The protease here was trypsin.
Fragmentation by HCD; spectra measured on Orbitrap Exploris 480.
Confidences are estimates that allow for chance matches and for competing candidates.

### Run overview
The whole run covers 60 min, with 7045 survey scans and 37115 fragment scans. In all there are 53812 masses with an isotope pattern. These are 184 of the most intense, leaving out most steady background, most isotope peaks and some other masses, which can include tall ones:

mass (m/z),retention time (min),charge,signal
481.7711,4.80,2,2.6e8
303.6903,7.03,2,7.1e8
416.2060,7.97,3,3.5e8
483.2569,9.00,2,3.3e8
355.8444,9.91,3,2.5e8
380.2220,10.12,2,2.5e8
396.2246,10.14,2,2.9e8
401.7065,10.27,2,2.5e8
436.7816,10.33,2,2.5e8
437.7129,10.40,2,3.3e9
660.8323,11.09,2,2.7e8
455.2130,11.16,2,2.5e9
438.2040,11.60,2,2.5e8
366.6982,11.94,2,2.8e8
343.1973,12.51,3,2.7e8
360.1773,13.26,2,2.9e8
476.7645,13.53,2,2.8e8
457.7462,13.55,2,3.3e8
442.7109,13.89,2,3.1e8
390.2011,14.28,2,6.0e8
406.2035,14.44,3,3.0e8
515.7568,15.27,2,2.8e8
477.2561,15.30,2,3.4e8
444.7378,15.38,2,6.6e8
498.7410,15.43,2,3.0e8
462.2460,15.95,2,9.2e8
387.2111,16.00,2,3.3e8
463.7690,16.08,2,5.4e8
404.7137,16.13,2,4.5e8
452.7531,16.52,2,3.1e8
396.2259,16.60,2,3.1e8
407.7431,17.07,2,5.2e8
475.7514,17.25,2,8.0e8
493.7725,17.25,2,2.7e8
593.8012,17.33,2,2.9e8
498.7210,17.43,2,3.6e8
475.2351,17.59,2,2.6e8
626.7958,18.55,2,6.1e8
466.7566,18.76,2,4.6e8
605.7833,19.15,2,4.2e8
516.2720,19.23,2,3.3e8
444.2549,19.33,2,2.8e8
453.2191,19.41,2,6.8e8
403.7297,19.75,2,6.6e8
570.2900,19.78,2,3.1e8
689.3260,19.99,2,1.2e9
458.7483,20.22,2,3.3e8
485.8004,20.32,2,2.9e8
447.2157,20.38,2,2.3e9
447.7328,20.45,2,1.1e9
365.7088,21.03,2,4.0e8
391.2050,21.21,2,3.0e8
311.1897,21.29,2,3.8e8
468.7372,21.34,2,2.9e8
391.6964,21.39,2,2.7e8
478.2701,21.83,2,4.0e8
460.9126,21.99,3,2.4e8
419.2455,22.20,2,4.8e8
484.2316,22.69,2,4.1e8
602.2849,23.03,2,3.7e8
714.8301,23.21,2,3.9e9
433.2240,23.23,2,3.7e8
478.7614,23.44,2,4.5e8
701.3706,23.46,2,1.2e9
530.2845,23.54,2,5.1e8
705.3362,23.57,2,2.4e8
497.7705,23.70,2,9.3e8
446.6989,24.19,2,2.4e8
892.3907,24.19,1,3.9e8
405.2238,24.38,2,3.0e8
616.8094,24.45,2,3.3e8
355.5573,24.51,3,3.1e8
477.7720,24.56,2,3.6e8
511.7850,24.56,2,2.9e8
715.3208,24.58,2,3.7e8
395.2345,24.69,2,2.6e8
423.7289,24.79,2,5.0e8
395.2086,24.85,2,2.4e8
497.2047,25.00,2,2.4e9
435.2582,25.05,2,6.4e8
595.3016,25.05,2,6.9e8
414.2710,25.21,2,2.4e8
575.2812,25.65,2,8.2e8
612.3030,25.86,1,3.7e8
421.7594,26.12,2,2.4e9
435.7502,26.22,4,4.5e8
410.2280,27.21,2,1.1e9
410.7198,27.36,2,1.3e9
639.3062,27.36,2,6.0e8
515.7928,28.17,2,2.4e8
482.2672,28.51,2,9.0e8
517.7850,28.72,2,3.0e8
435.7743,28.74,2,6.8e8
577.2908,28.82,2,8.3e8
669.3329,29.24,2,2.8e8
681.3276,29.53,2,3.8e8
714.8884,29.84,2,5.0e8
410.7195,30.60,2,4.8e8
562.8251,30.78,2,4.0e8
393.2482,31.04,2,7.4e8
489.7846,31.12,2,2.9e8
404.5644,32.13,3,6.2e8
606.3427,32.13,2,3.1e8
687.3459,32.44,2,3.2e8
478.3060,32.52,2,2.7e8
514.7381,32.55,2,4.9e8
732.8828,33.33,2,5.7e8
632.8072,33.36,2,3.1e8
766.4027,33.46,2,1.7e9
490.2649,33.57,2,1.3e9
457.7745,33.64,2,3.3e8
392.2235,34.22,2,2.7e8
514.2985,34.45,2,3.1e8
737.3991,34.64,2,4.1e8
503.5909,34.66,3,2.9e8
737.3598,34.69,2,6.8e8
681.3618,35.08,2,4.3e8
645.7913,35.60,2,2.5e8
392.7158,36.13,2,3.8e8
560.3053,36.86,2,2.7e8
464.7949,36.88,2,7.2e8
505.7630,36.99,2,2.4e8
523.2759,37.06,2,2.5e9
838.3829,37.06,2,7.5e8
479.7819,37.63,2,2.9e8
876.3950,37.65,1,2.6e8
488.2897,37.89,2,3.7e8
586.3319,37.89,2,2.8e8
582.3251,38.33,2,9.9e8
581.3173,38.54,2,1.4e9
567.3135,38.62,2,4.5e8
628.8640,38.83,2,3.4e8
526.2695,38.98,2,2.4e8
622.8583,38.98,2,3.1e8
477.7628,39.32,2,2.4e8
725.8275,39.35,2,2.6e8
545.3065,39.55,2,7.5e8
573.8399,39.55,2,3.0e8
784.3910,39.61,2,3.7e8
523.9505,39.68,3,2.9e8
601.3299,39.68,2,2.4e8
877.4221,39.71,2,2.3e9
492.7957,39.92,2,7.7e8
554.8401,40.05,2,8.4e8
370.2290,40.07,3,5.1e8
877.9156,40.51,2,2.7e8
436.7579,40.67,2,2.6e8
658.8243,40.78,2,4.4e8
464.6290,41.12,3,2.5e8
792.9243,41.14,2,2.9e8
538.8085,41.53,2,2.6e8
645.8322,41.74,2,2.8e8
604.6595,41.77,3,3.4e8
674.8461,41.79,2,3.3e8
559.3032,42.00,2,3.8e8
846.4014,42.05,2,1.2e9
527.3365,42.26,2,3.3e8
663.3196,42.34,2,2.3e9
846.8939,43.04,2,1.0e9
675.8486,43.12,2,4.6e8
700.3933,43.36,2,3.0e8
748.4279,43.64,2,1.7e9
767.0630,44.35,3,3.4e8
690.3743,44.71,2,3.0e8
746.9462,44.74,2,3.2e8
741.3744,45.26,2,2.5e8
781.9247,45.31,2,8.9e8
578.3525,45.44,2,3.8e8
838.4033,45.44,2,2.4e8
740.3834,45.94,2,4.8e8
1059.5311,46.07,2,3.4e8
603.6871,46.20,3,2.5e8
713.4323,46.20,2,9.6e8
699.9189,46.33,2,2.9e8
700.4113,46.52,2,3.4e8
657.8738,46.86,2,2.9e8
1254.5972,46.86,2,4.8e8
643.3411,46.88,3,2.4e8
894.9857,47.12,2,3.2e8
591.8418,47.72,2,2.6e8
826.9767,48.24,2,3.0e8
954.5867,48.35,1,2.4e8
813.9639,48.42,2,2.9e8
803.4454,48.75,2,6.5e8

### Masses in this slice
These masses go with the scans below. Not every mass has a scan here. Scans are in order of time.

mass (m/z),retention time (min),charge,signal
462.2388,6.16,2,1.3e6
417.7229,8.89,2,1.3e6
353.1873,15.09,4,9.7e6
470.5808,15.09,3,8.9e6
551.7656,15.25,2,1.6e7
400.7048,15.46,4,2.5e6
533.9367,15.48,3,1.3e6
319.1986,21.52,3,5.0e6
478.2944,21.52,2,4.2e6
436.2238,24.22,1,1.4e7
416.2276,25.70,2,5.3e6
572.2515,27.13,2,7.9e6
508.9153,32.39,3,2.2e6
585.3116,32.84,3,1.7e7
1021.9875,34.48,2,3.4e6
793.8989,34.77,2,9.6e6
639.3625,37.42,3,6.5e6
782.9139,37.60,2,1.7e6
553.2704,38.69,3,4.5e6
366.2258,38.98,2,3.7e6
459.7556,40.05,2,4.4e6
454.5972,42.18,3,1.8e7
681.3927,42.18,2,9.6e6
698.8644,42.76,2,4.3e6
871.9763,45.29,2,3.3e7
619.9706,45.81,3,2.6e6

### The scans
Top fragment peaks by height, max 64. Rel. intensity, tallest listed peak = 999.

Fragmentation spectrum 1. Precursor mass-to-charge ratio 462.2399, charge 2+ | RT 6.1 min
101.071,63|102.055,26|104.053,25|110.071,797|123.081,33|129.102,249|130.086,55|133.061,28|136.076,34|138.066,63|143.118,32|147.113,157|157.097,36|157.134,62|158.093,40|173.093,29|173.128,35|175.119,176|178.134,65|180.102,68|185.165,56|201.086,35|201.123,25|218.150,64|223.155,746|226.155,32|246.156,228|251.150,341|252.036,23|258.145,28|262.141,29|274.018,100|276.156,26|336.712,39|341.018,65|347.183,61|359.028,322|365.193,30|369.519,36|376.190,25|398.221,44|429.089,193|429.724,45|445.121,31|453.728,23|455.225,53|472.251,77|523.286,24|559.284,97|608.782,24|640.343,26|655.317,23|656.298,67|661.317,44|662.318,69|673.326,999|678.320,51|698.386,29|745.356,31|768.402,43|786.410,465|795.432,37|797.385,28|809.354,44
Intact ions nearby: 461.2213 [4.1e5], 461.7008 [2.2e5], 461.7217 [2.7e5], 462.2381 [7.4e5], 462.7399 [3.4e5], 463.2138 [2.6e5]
Matched peaks: y1 at 175.119; y2 at 246.156; y4 at 472.251; y5 at 559.284; y6 at 673.326; y7 at 786.410; b2 at 251.150; b3 at 365.193; b6 at 678.320; y1-NH3 at 158.093; y4-NH3 at 455.225; y6-H2O at 655.317; y6-NH3 at 656.298; y7-H2O at 768.402; b3-H2O at 347.183; a2 at 223.155; p-NH3++ at 453.728; int EA-CO at 173.093; int EA at 201.086; immonium E at 102.055; immonium H at 110.071
Suggested sequence: HINSPEAR
Reliability: very strong

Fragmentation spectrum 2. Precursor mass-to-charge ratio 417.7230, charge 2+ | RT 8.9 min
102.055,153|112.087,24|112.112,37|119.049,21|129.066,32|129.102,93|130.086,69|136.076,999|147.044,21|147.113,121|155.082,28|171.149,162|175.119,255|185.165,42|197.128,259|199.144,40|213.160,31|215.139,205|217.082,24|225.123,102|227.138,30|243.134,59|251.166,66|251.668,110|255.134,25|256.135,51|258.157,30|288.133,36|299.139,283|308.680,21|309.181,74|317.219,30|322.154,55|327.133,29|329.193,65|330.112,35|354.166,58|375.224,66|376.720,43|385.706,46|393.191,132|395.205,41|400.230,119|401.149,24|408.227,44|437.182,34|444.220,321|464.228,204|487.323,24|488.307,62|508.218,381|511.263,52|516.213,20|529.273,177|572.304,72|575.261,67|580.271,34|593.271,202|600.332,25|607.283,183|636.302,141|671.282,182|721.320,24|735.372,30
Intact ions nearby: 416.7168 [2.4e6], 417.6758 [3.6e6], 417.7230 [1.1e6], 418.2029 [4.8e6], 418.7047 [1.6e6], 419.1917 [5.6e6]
Matched peaks: y1 at 147.113; y6 at 636.302; y7 at 735.372; b2 at 199.144; y1-H2O at 129.102; y1-NH3 at 130.086; y6-CH4SO at 572.304; a2 at 171.149; immonium E at 102.055
Suggested sequence: VVGEVM(+15.99)GK
Reliability: weak

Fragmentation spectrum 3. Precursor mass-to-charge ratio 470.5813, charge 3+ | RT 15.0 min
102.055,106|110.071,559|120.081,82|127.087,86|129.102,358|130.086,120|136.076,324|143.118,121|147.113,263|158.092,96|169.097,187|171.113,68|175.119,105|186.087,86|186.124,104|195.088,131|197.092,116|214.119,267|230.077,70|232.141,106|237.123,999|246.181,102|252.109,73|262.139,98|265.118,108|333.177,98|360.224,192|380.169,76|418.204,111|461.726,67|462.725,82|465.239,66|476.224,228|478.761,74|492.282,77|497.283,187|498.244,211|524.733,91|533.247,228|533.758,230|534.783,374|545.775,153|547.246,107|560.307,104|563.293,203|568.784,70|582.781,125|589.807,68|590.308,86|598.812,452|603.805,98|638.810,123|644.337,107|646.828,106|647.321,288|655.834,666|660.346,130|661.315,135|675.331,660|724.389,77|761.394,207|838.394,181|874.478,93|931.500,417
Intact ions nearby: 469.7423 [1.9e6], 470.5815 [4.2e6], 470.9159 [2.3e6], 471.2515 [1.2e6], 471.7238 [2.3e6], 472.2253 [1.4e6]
Matched peaks: y1 at 147.113; y2 at 246.181; y3 at 360.224; y4 at 497.283; y5 at 660.346; y6 at 761.394; y7 at 874.478; y8 at 931.500; y9++ at 534.783; y10++ at 563.293; y11++ at 598.812; y12++ at 655.834; b2 at 214.119; b11++ at 582.781; y1-H2O at 129.102; y1-NH3 at 130.086; y11-H2O++ at 589.807; y12-H2O++ at 646.828; y12-NH3++ at 647.321; b2-NH3 at 197.092; a2 at 186.124; int GL-CO at 143.118; int NA-CO at 158.092; int GL at 171.113; int NA at 186.087; int GH at 195.088; int TY-CO at 237.123; int HN at 252.109; int TY at 265.118; int NAGH at 380.169; immonium H at 110.071; immonium Y at 136.076; y11-H2O++ isotope at 590.308
Suggested sequence: VNAGHGLTYHNVK
Reliability: very strong

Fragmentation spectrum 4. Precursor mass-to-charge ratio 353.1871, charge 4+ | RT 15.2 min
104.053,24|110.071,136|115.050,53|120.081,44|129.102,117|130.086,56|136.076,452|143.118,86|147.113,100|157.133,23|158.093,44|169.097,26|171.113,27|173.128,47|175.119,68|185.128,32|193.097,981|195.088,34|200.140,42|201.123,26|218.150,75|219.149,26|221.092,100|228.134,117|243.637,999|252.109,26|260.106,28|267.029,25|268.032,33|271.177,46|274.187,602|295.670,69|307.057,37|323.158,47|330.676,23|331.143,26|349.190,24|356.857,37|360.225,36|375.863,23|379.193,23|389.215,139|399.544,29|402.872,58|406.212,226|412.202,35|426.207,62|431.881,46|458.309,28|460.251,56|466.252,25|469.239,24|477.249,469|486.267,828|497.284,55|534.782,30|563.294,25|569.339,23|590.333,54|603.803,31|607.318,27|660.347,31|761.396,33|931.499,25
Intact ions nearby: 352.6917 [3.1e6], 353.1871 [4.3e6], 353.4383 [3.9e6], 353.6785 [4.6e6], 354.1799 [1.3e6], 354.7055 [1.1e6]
The same neutral mass as scan 3, at another charge and at about the same time. Shared peaks include that scan's y1, y3, y4, y5, y6, y8, y9++ and y10++.
Matched peaks: y1 at 147.113; y3 at 360.225; y4 at 497.284; y5 at 660.347; y5++ at 330.676; y6 at 761.396; y8 at 931.499; y8++ at 466.252; y9++ at 534.782; y9+++ at 356.857; y10++ at 563.294; y10+++ at 375.863; y11+++ at 399.544; y1-H2O at 129.102; y1-NH3 at 130.086; immonium H at 110.071; immonium Y at 136.076
Suggested sequence: VNAGHGLTYHNVK
Reliability: very strong

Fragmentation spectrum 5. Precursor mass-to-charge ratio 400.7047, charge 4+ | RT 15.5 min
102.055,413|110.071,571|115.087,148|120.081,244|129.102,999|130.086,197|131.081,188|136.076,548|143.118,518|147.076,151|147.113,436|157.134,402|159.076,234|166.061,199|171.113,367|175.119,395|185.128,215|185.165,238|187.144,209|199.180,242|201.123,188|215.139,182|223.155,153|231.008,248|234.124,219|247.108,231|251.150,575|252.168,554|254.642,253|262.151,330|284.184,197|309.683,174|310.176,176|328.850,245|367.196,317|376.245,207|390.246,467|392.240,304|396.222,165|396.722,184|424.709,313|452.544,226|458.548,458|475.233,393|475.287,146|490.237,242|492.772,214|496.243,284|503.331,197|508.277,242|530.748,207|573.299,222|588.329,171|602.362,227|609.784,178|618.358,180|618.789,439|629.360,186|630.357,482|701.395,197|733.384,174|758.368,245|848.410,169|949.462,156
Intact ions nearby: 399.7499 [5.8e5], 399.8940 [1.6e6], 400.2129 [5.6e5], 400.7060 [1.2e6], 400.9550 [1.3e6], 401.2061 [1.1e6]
Matched peaks: y1 at 175.119; y2 at 262.151; y3 at 390.246; y4 at 503.331; y4++ at 252.168; y5 at 618.358; y5++ at 309.683; y6 at 733.384; y6++ at 367.196; y7 at 848.410; y7++ at 424.709; y8 at 949.462; y8++ at 475.233; y11++ at 618.789; y12+++ at 458.548; y13+++ at 496.243; y9-H2O++ at 530.748; y11-H2O++ at 609.784; a2 at 199.180; immonium E at 102.055; immonium H at 110.071
Suggested sequence: ILHSAETDDDLKSR
Reliability: very strong

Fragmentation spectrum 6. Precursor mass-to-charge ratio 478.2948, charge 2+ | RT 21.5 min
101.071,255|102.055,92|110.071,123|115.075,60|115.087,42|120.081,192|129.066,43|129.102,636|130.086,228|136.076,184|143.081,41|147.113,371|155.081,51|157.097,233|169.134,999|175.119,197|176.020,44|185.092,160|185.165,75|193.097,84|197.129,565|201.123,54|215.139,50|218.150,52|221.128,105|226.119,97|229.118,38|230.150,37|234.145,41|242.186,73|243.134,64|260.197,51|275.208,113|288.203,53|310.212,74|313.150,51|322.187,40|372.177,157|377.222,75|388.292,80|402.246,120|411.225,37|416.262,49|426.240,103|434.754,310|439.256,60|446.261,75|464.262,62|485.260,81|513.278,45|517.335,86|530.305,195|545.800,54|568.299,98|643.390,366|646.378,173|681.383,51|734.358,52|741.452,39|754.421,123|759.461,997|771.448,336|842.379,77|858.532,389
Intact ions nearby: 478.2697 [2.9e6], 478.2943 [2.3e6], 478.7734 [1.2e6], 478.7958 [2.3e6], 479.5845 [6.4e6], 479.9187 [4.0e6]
Matched peaks: y1 at 147.113; y2 at 275.208; y3 at 388.292; y4 at 517.335; y5 at 646.378; y6 at 759.461; y7 at 858.532; b2 at 197.129; b3 at 310.212; b4 at 439.256; b5 at 568.299; b6 at 681.383; y1-H2O at 129.102; y1-NH3 at 130.086; y6-H2O at 741.452; a2 at 169.134; int LE-CO at 215.139; int LK at 242.186; int LE at 243.134; int LEE at 372.177; int LEEL at 485.260; immonium E at 102.055
Suggested sequence: PVLEELKK
Reliability: very strong

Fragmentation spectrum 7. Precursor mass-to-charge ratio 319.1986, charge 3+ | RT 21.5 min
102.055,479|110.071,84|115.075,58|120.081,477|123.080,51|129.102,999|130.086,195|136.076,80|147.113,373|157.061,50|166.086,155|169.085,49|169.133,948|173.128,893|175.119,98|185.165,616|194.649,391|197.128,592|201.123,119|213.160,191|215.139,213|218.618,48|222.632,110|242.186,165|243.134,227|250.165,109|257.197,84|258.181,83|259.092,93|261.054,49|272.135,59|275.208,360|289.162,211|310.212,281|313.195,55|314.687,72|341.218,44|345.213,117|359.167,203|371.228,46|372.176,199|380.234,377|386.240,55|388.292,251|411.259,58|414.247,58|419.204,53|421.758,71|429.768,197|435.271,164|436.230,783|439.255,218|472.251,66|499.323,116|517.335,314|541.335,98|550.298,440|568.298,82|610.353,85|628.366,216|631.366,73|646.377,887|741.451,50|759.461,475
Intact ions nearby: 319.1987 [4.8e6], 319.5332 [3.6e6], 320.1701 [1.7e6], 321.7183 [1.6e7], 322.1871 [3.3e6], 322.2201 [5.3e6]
Same neutral mass as scan 6, at another charge and at about the same time. Shared peaks include that scan's b4, b5, y1, y2, y3, y4, y5 and y6.
Matched peaks: y1 at 147.113; y2 at 275.208; y3 at 388.292; y3++ at 194.649; y4 at 517.335; y5 at 646.377; y6 at 759.461; y6++ at 380.234; y7++ at 429.768; b2 at 197.128; b3 at 310.212; b4 at 439.255; b5 at 568.298; y1-H2O at 129.102; y1-NH3 at 130.086; y2-H2O at 257.197; y2-NH3 at 258.181; y4-H2O at 499.323; y4-H2O++ at 250.165; y5-H2O at 628.366; y5-H2O++ at 314.687; y6-H2O at 741.451; y6-H2O++ at 371.228; a2 at 169.133; a4 at 411.259; p-H2O+++ at 313.195; int VL-CO at 185.165; int VL at 213.160; int LE-CO at 215.139; int LK at 242.186; int LE at 243.134; int EE at 259.092; int LEE at 372.176; immonium E at 102.055
Suggested sequence: PVLEELKK
Reliability: very strong

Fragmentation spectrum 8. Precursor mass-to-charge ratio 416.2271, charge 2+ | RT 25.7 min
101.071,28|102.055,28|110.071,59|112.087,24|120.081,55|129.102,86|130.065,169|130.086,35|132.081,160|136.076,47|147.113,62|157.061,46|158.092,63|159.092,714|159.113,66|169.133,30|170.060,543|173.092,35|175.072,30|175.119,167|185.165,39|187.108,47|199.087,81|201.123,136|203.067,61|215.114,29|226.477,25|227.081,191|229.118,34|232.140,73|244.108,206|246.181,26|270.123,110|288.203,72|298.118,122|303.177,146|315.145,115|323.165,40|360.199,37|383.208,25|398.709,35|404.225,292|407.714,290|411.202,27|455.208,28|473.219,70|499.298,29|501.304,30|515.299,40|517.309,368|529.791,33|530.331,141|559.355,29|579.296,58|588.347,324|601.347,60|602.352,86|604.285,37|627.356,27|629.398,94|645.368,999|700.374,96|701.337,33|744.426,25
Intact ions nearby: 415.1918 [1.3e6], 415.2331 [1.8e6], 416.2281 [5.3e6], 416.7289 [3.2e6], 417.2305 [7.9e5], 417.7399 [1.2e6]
Matched peaks: y1 at 175.119; y2 at 232.140; y3 at 303.177; y4 at 404.225; y5 at 517.309; y6 at 588.347; y7 at 645.368; b2 at 244.108; b3 at 315.145; y1-NH3 at 158.092; y2-NH3 at 215.114; y5-H2O at 499.298; y7-H2O at 627.356; p-NH3++ at 407.714; int TA at 173.092; immonium R-NH3 at 112.087; immonium W at 159.092
Suggested sequence: WGALTAGR
Reliability: very strong

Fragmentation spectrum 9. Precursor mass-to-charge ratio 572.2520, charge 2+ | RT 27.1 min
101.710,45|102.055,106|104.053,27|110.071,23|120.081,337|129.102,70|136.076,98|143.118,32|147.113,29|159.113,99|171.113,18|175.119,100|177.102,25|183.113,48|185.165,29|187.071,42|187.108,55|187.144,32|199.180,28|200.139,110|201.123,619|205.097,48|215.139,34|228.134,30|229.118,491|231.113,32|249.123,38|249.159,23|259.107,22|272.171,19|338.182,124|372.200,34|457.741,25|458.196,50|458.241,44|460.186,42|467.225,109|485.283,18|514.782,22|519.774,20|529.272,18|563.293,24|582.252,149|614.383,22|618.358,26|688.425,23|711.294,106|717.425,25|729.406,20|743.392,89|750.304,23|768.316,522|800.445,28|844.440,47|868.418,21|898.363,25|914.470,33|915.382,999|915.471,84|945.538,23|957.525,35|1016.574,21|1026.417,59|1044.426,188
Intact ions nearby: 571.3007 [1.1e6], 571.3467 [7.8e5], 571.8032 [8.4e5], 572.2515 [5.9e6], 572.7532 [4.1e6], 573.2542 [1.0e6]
Matched peaks: y1 at 175.119; y2 at 338.182; y3 at 467.225; y4 at 582.252; y5 at 711.294; y6 at 768.316; y7 at 915.382; y7++ at 458.196; y8 at 1044.426; b2 at 229.118; y6-H2O at 750.304; y7-NH3 at 898.363; y8-H2O at 1026.417; a2 at 201.123; int FG-CO at 177.102; int GE at 187.071; int FG at 205.097; immonium E at 102.055; immonium F at 120.081; immonium Y at 136.076
Suggested sequence: VEFGEDEYR
Reliability: very strong

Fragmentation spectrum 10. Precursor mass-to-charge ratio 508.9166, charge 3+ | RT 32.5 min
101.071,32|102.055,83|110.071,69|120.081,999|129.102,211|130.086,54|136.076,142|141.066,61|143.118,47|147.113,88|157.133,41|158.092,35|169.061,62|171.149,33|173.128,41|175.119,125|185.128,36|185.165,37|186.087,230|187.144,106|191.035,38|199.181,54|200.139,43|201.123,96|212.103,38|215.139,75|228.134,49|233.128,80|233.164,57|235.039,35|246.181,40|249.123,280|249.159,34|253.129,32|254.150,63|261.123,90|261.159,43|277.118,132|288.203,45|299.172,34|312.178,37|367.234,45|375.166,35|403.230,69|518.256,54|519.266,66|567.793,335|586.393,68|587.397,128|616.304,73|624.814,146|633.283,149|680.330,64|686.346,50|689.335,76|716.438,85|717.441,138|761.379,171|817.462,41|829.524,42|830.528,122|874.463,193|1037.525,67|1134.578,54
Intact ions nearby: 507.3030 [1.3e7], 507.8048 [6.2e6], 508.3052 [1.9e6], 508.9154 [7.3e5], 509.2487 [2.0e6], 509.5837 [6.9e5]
Matched peaks: y1 at 175.119; y3 at 403.230; y4 at 518.256; y5 at 633.283; y6 at 761.379; y7 at 874.463; y8 at 1037.525; y8++ at 519.266; y9 at 1134.578; y9++ at 567.793; y10++ at 624.814; y11++ at 689.335; b2 at 277.118; y1-NH3 at 158.092; y10-NH3++ at 616.304; y11-H2O++ at 680.330; a2 at 249.123; int NP at 212.103; int PY-CO at 233.128; int PY at 261.123; int NPY at 375.166; immonium E at 102.055; immonium F at 120.081; immonium Y at 136.076
Suggested sequence: FENPYLKDDVER
Reliability: very strong

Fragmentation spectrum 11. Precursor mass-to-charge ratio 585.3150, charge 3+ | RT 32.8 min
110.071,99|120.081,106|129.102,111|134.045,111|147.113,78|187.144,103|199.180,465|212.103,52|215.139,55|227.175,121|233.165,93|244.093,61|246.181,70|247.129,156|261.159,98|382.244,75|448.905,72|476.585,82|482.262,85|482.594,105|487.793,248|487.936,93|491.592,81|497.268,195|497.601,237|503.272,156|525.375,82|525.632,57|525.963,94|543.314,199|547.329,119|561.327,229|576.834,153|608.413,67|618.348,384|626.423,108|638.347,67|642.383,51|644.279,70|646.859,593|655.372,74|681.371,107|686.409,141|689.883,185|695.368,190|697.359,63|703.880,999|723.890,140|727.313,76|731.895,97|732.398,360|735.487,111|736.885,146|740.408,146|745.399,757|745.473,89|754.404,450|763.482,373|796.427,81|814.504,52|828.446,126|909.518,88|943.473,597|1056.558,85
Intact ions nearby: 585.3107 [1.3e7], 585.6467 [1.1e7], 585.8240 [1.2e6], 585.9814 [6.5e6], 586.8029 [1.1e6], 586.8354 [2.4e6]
Matched peaks: none made
Suggested sequence: no peptide assigned

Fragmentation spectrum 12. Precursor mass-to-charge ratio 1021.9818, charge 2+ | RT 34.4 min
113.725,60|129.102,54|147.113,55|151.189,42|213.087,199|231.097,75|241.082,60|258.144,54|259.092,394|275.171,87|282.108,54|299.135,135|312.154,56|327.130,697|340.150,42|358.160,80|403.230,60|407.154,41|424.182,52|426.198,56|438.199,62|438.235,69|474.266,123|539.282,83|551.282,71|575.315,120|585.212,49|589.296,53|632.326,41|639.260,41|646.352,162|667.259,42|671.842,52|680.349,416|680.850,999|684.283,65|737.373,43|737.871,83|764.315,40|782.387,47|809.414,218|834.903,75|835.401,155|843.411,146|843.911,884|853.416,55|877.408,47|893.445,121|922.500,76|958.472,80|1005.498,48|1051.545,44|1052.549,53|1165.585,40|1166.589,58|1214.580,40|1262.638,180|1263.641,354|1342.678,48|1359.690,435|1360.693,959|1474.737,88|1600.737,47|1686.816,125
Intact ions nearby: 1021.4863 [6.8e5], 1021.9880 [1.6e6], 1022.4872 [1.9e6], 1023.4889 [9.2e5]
Matched peaks: y1 at 147.113; y2 at 275.171; y3 at 403.230; y4 at 474.266; y5 at 575.315; y6 at 646.352; y7 at 809.414; y8 at 922.500; y9 at 1051.545; y10 at 1165.585; y11 at 1262.638; y12 at 1359.690; y12++ at 680.349; y13++ at 737.373; y15++ at 843.411; b2 at 259.092; b3 at 358.160; b6 at 684.283; y1-H2O at 129.102; y2-NH3 at 258.144; y15-NH3++ at 834.903; b2-H2O at 241.082; b3-H2O at 340.150; b6-NH3 at 667.259; b7-NH3 at 764.315; a2 at 231.097; int VPD at 312.154; int PDN at 327.130; int PDNP at 424.182; int VPDN at 426.198; int PPNE at 438.199; int PPNEI at 551.282; y9 isotope at 1052.549; y10 isotope at 1166.589
Suggested sequence: EEVPDNPPNEIYATAQQK
Reliability: very strong

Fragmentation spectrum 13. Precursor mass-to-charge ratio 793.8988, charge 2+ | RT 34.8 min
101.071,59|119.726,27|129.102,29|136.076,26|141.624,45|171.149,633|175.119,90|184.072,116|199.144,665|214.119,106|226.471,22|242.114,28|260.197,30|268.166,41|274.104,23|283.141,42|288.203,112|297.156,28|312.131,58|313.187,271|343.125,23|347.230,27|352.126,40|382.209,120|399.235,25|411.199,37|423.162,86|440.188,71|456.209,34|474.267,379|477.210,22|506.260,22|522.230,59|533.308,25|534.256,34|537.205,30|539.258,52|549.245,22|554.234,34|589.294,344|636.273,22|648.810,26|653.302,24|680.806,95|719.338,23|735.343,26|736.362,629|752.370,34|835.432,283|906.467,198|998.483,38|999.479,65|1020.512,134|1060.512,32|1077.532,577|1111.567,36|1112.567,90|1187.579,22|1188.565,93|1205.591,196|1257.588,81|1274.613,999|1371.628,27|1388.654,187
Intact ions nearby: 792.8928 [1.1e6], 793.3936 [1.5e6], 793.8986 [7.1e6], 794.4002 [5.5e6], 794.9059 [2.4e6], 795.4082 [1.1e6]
Matched peaks: none made
Suggested sequence: none found

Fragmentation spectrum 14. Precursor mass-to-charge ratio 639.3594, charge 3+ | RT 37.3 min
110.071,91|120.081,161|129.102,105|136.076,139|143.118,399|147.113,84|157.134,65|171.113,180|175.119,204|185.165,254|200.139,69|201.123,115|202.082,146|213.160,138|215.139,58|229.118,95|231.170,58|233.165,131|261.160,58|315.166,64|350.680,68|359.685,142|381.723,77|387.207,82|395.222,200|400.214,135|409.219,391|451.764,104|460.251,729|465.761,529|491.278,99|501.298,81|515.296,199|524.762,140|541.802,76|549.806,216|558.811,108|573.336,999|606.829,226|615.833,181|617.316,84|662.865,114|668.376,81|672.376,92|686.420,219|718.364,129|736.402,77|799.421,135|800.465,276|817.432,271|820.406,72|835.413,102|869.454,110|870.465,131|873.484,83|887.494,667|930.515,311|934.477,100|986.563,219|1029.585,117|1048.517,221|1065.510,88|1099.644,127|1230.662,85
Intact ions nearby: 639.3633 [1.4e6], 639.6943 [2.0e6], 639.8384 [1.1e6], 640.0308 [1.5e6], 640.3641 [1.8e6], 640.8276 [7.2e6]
Matched peaks: y1 at 175.119; y4 at 460.251; y5 at 573.336; y6 at 686.420; y7 at 800.465; y8 at 887.494; y9 at 986.563; y10 at 1099.644; y16++ at 873.484; b2 at 171.113; b6 at 617.316; b7 at 718.364; b7++ at 359.685; b8 at 817.432; b8++ at 409.219; b9 at 930.515; b9++ at 465.761; b10 at 1029.585; b10++ at 515.296; b11++ at 558.811; b12 at 1230.662; b12++ at 615.833; b13++ at 672.376; y8-NH3 at 870.465; b7-H2O++ at 350.680; b8-H2O at 799.421; b8-H2O++ at 400.214; b11-H2O++ at 549.806; b12-H2O++ at 606.829; a2 at 143.118; int VL-CO at 185.165; int VT at 201.123; int SN at 202.082; int VL at 213.160; int VE at 229.118; int SNI at 315.166; immonium H at 110.071
Suggested sequence: AVTAHHTVLVSNIIGVER
Reliability: very strong

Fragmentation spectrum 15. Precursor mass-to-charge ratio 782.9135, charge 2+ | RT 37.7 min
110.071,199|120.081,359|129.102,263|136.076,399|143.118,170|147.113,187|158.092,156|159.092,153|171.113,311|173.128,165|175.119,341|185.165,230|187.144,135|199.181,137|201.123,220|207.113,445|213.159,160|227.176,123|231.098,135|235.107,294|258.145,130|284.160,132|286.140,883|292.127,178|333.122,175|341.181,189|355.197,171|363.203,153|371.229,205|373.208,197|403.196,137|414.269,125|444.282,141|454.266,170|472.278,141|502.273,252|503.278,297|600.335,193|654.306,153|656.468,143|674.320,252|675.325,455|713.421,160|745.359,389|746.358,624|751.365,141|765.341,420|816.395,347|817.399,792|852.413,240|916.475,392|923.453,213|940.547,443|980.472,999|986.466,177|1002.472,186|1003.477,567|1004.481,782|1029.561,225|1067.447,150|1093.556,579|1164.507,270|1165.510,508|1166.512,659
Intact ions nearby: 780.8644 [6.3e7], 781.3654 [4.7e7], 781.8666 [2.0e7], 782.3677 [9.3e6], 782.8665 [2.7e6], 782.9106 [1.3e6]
Matched peaks: none made
Suggested sequence: no peptide assigned

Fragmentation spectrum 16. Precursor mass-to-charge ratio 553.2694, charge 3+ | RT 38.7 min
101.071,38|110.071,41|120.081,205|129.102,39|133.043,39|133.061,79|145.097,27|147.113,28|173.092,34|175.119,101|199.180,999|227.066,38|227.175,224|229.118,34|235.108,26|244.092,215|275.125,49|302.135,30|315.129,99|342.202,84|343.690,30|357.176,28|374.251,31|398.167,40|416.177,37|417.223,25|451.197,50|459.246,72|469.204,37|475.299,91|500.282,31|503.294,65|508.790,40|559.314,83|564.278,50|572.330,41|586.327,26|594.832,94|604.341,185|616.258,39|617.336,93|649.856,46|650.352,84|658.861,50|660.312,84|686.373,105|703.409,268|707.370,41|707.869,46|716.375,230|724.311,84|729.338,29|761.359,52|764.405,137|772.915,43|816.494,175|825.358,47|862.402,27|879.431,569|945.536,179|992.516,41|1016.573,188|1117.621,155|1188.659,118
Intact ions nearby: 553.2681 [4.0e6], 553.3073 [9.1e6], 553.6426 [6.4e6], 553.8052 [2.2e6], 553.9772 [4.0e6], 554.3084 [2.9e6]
Matched peaks: none made
Suggested sequence: no peptide assigned
Several fragments fit a peptide of similar m/z: LIDQATAEIVETAKR (3+, m/z 553.31): y1 at 175.119; b2 at 227.175; b3 at 342.202; y3 at 374.251; y4 at 475.299; y5 at 604.341; y6 at 703.409; y7 at 816.494; y8 at 945.536; y9 at 1016.573; y10 at 1117.621; y11 at 1188.659

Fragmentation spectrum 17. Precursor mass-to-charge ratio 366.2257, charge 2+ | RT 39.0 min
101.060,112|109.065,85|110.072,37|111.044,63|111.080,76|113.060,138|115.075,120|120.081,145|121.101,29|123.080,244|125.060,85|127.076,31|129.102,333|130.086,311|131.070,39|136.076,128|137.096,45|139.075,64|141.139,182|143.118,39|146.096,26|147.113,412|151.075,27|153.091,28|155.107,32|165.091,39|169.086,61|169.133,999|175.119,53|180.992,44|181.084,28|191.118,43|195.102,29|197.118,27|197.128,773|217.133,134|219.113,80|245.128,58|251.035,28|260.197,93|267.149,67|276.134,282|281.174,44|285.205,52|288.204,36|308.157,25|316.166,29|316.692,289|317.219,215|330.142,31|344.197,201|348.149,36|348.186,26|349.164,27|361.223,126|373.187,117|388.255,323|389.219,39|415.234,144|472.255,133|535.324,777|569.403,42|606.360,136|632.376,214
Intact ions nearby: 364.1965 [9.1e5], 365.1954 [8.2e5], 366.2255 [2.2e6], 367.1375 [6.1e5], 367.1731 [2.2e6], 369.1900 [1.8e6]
Matched peaks: y1 at 147.113; y2 at 260.197; y3 at 317.219; y4 at 388.255; y5 at 535.324; y6 at 606.360; b2 at 197.128; b3 at 344.197; b4 at 415.234; b5 at 472.255; y1-H2O at 129.102; y1-NH3 at 130.086; a2 at 169.133; int AF-CO at 191.118; int AF at 219.113; int FAG at 276.134; int FAGL at 389.219; immonium F at 120.081
Suggested sequence: (+26.02)-VAFAGLK
Reliability: strong

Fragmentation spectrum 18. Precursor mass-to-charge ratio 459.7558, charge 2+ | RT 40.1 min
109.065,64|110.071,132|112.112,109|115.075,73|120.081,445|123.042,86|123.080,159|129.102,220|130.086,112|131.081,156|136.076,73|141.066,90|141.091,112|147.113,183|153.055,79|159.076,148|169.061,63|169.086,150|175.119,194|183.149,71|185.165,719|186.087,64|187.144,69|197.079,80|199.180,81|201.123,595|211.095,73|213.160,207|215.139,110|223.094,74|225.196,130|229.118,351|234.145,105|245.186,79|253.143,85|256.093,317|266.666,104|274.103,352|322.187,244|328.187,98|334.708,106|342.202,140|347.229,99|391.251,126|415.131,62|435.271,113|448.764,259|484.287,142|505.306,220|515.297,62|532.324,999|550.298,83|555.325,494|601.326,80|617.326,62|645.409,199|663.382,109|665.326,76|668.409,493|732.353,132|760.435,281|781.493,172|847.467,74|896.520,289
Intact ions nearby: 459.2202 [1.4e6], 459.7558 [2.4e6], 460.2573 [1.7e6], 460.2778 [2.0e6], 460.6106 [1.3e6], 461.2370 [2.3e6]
Matched peaks: y1 at 175.119; y2 at 322.187; y3 at 435.271; y4 at 532.324; y4++ at 266.666; y5 at 645.409; y6 at 760.435; y7 at 847.467; b2 at 159.076; b3 at 274.103; y4-NH3 at 515.297; b2-H2O at 141.066; b3-H2O at 256.093; a2 at 131.081; immonium F at 120.081
Suggested sequence: ASDLPLFR
Reliability: very strong

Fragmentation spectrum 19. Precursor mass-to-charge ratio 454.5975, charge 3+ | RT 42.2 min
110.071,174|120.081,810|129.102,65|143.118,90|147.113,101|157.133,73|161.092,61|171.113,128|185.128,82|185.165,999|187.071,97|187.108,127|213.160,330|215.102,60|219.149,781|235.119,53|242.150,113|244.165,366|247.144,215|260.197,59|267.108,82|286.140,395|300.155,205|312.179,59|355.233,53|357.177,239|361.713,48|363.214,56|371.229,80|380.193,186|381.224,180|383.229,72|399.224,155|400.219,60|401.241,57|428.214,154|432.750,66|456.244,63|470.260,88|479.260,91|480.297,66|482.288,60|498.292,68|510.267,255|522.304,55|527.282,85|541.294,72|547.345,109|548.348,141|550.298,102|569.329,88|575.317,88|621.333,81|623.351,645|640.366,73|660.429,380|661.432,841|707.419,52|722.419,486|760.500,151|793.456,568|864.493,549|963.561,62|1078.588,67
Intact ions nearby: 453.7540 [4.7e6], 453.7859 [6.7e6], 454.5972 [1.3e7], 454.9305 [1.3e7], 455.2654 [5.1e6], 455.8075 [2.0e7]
Matched peaks: y1 at 147.113; y2 at 244.165; y3 at 381.224; y4 at 510.267; y5 at 623.351; y5++ at 312.179; y6 at 722.419; y6++ at 361.713; y7 at 793.456; y8 at 864.493; y8++ at 432.750; y9 at 963.561; y9++ at 482.288; y10 at 1078.588; y11++ at 575.317; b2 at 213.160; b4 at 399.224; b5 at 498.292; b6 at 569.329; b7 at 640.366; y1-H2O at 129.102; y3-H2O at 363.214; a2 at 185.165; a4 at 371.229; int VA-CO at 143.118; int LA-CO at 157.133; int VA at 171.113; int LA at 185.128; int AD at 187.071; int DV-CO at 187.108; int DV at 215.102; int HP at 235.119; int VAA at 242.150; int EH at 267.108; int ADV at 286.140; int LAD at 300.155; int AAVL at 355.233; int ADVA at 357.177; int LEH at 380.193; int VLEH at 479.260; immonium H at 110.071
Suggested sequence: VLADVAAVLEHPK
Reliability: very strong

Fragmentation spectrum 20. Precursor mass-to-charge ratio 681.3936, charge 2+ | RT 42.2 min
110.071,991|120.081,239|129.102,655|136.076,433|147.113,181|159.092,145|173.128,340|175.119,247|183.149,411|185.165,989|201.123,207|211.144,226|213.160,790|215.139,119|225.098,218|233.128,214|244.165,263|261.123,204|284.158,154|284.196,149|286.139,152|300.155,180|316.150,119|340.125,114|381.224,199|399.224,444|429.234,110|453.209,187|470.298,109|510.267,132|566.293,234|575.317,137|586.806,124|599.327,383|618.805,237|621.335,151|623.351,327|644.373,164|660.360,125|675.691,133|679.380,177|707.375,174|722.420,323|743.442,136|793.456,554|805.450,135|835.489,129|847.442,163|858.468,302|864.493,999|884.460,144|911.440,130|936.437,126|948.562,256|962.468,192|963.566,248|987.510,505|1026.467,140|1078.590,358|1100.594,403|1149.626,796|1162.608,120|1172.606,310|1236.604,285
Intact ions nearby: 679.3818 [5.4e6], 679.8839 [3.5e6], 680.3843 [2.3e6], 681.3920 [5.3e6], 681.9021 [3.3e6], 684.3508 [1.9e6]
The same neutral mass as scan 19, in a different charge state and at about the same time. Recurring here: scan 19's y4, y5, y6, y7, y8, y9, y10 and y11++.
Matched peaks: y1 at 147.113; y2 at 244.165; y3 at 381.224; y4 at 510.267; y5 at 623.351; y6 at 722.420; y7 at 793.456; y8 at 864.493; y9 at 963.566; y10 at 1078.590; y11 at 1149.626; y11++ at 575.317; b2 at 213.160; b3 at 284.196; b4 at 399.224; y1-H2O at 129.102; a2 at 185.165; int ADV at 286.139; int LAD at 300.155; immonium H at 110.071
Suggested sequence: VLADVAAVLEHPK
Reliability: very strong
Likely also present: HSDIILKPLDGM(+15.99)GGASIFR (3+, m/z 681.69): y1 at 175.119; b2 at 225.098; b3 at 340.125; b4 at 453.209; b5 at 566.293; b6 at 679.380; y9 at 911.440; y10 at 1026.467; y12 at 1236.604

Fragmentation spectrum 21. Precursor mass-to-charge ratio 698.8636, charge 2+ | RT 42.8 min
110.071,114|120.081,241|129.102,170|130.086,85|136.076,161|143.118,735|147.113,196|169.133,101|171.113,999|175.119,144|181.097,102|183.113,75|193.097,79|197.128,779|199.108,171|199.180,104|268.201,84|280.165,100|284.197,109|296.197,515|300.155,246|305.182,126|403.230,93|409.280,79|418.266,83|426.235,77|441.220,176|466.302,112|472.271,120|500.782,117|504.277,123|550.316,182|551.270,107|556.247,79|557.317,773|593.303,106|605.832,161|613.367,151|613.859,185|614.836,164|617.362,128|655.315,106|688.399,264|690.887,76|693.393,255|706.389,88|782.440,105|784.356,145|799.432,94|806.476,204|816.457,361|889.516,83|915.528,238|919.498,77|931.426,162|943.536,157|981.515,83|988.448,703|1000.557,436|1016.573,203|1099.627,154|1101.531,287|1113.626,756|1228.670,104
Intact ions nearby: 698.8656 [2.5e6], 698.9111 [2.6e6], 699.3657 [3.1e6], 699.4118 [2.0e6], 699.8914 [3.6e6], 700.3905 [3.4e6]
Matched peaks: y1 at 175.119; y3 at 403.230; y5 at 613.367; y7 at 889.516; b7 at 784.356; y8-NH3++ at 472.271; a2 at 193.097; immonium Y at 136.076
Suggested sequence: GYTDAYLPIVER
Reliability: strong

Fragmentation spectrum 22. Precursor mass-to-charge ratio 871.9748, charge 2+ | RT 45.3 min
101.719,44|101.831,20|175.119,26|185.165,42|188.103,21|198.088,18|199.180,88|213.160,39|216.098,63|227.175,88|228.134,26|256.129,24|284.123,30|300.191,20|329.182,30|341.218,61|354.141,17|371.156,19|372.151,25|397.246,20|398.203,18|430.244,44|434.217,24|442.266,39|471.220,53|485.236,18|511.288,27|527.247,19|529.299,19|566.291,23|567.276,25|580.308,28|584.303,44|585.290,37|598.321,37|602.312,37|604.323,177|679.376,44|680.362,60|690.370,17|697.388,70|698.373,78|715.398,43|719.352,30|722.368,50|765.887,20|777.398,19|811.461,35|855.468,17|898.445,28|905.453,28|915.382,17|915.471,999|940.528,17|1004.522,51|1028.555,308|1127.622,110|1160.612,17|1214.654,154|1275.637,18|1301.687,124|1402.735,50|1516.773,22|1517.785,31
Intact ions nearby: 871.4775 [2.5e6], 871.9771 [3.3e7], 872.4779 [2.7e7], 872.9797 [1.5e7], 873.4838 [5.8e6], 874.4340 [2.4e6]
Matched peaks: y1 at 175.119; y3 at 434.217; y5 at 604.323; y6 at 719.352; y8 at 915.471; y9 at 1028.555; y10 at 1127.622; y11 at 1214.654; y12 at 1301.687; y13 at 1402.735; y14 at 1516.773; b2 at 227.175; b3 at 341.218; b4 at 442.266; b5 at 529.299; b7 at 715.398; y8-NH3 at 898.445; b5-H2O at 511.288; b6-H2O at 598.321; b7-H2O at 697.388; b7-NH3 at 698.373; b8-NH3 at 811.461; a2 at 199.180; int NT-CO at 188.103; int NT-H2O at 198.088; int NT at 216.098; int LN at 228.134; int LNT at 329.182; y14 isotope at 1517.785
Suggested sequence: ILNTSSVIPVDGLC(+57.02)VR
Reliability: very strong
Likely also present: VISPADGVVQSIM(+15.99)PWK (2+, m/z 871.96): b2 at 213.160; b3 at 300.191; b4 at 397.246; y3 at 430.244; y6 at 777.398; y7 at 905.453; y8 at 1004.522; y10 at 1160.612; y11 at 1275.637

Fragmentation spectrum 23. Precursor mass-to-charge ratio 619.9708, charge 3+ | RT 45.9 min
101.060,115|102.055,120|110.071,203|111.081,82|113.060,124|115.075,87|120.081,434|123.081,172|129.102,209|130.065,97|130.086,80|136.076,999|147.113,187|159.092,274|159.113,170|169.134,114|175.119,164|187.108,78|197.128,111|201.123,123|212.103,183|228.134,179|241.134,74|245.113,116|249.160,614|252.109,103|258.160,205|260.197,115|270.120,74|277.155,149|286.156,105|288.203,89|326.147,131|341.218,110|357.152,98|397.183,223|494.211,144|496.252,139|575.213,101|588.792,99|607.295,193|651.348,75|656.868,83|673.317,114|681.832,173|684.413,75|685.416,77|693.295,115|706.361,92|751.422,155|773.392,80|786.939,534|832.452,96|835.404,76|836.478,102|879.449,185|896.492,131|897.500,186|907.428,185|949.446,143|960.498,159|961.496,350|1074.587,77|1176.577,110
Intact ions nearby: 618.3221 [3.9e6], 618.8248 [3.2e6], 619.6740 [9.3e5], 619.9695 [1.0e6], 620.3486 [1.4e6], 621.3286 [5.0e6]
Matched peaks: y2 at 270.120; y3 at 357.152; y4 at 494.211; y5 at 607.295; y6 at 706.361; y7 at 835.404; y8 at 949.446; y11 at 1176.577; y11++ at 588.792; y12++ at 681.832; b2 at 212.103; b3 at 326.147; b4 at 397.183; b5 at 496.252; y2-H2O at 252.109; y12-NH3++ at 673.317; int GGL at 228.134; immonium E at 102.055; immonium H at 110.071; immonium W at 159.092
Suggested sequence: PNNAVWGGLNEVLHSHN
Reliability: very strong

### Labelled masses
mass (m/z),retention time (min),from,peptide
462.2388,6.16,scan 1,HINSPEAR
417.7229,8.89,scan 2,VVGEVM(+15.99)GK (uncertain)
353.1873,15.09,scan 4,VNAGHGLTYHNVK
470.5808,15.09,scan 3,VNAGHGLTYHNVK
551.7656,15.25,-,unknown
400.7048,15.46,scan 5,ILHSAETDDDLKSR
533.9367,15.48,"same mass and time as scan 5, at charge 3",ILHSAETDDDLKSR
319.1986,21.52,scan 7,PVLEELKK
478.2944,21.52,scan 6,PVLEELKK
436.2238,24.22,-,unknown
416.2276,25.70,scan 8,WGALTAGR
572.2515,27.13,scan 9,VEFGEDEYR
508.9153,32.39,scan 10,FENPYLKDDVER
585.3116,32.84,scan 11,unknown
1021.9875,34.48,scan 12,EEVPDNPPNEIYATAQQK
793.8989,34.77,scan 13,unknown
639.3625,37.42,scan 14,AVTAHHTVLVSNIIGVER
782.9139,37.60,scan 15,unknown
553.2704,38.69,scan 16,unknown
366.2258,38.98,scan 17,(+26.02)-VAFAGLK
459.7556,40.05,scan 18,ASDLPLFR
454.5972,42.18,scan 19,VLADVAAVLEHPK
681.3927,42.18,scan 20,VLADVAAVLEHPK
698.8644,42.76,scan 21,GYTDAYLPIVER
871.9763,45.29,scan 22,ILNTSSVIPVDGLC(+57.02)VR
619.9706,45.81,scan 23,PNNAVWGGLNEVLHSHN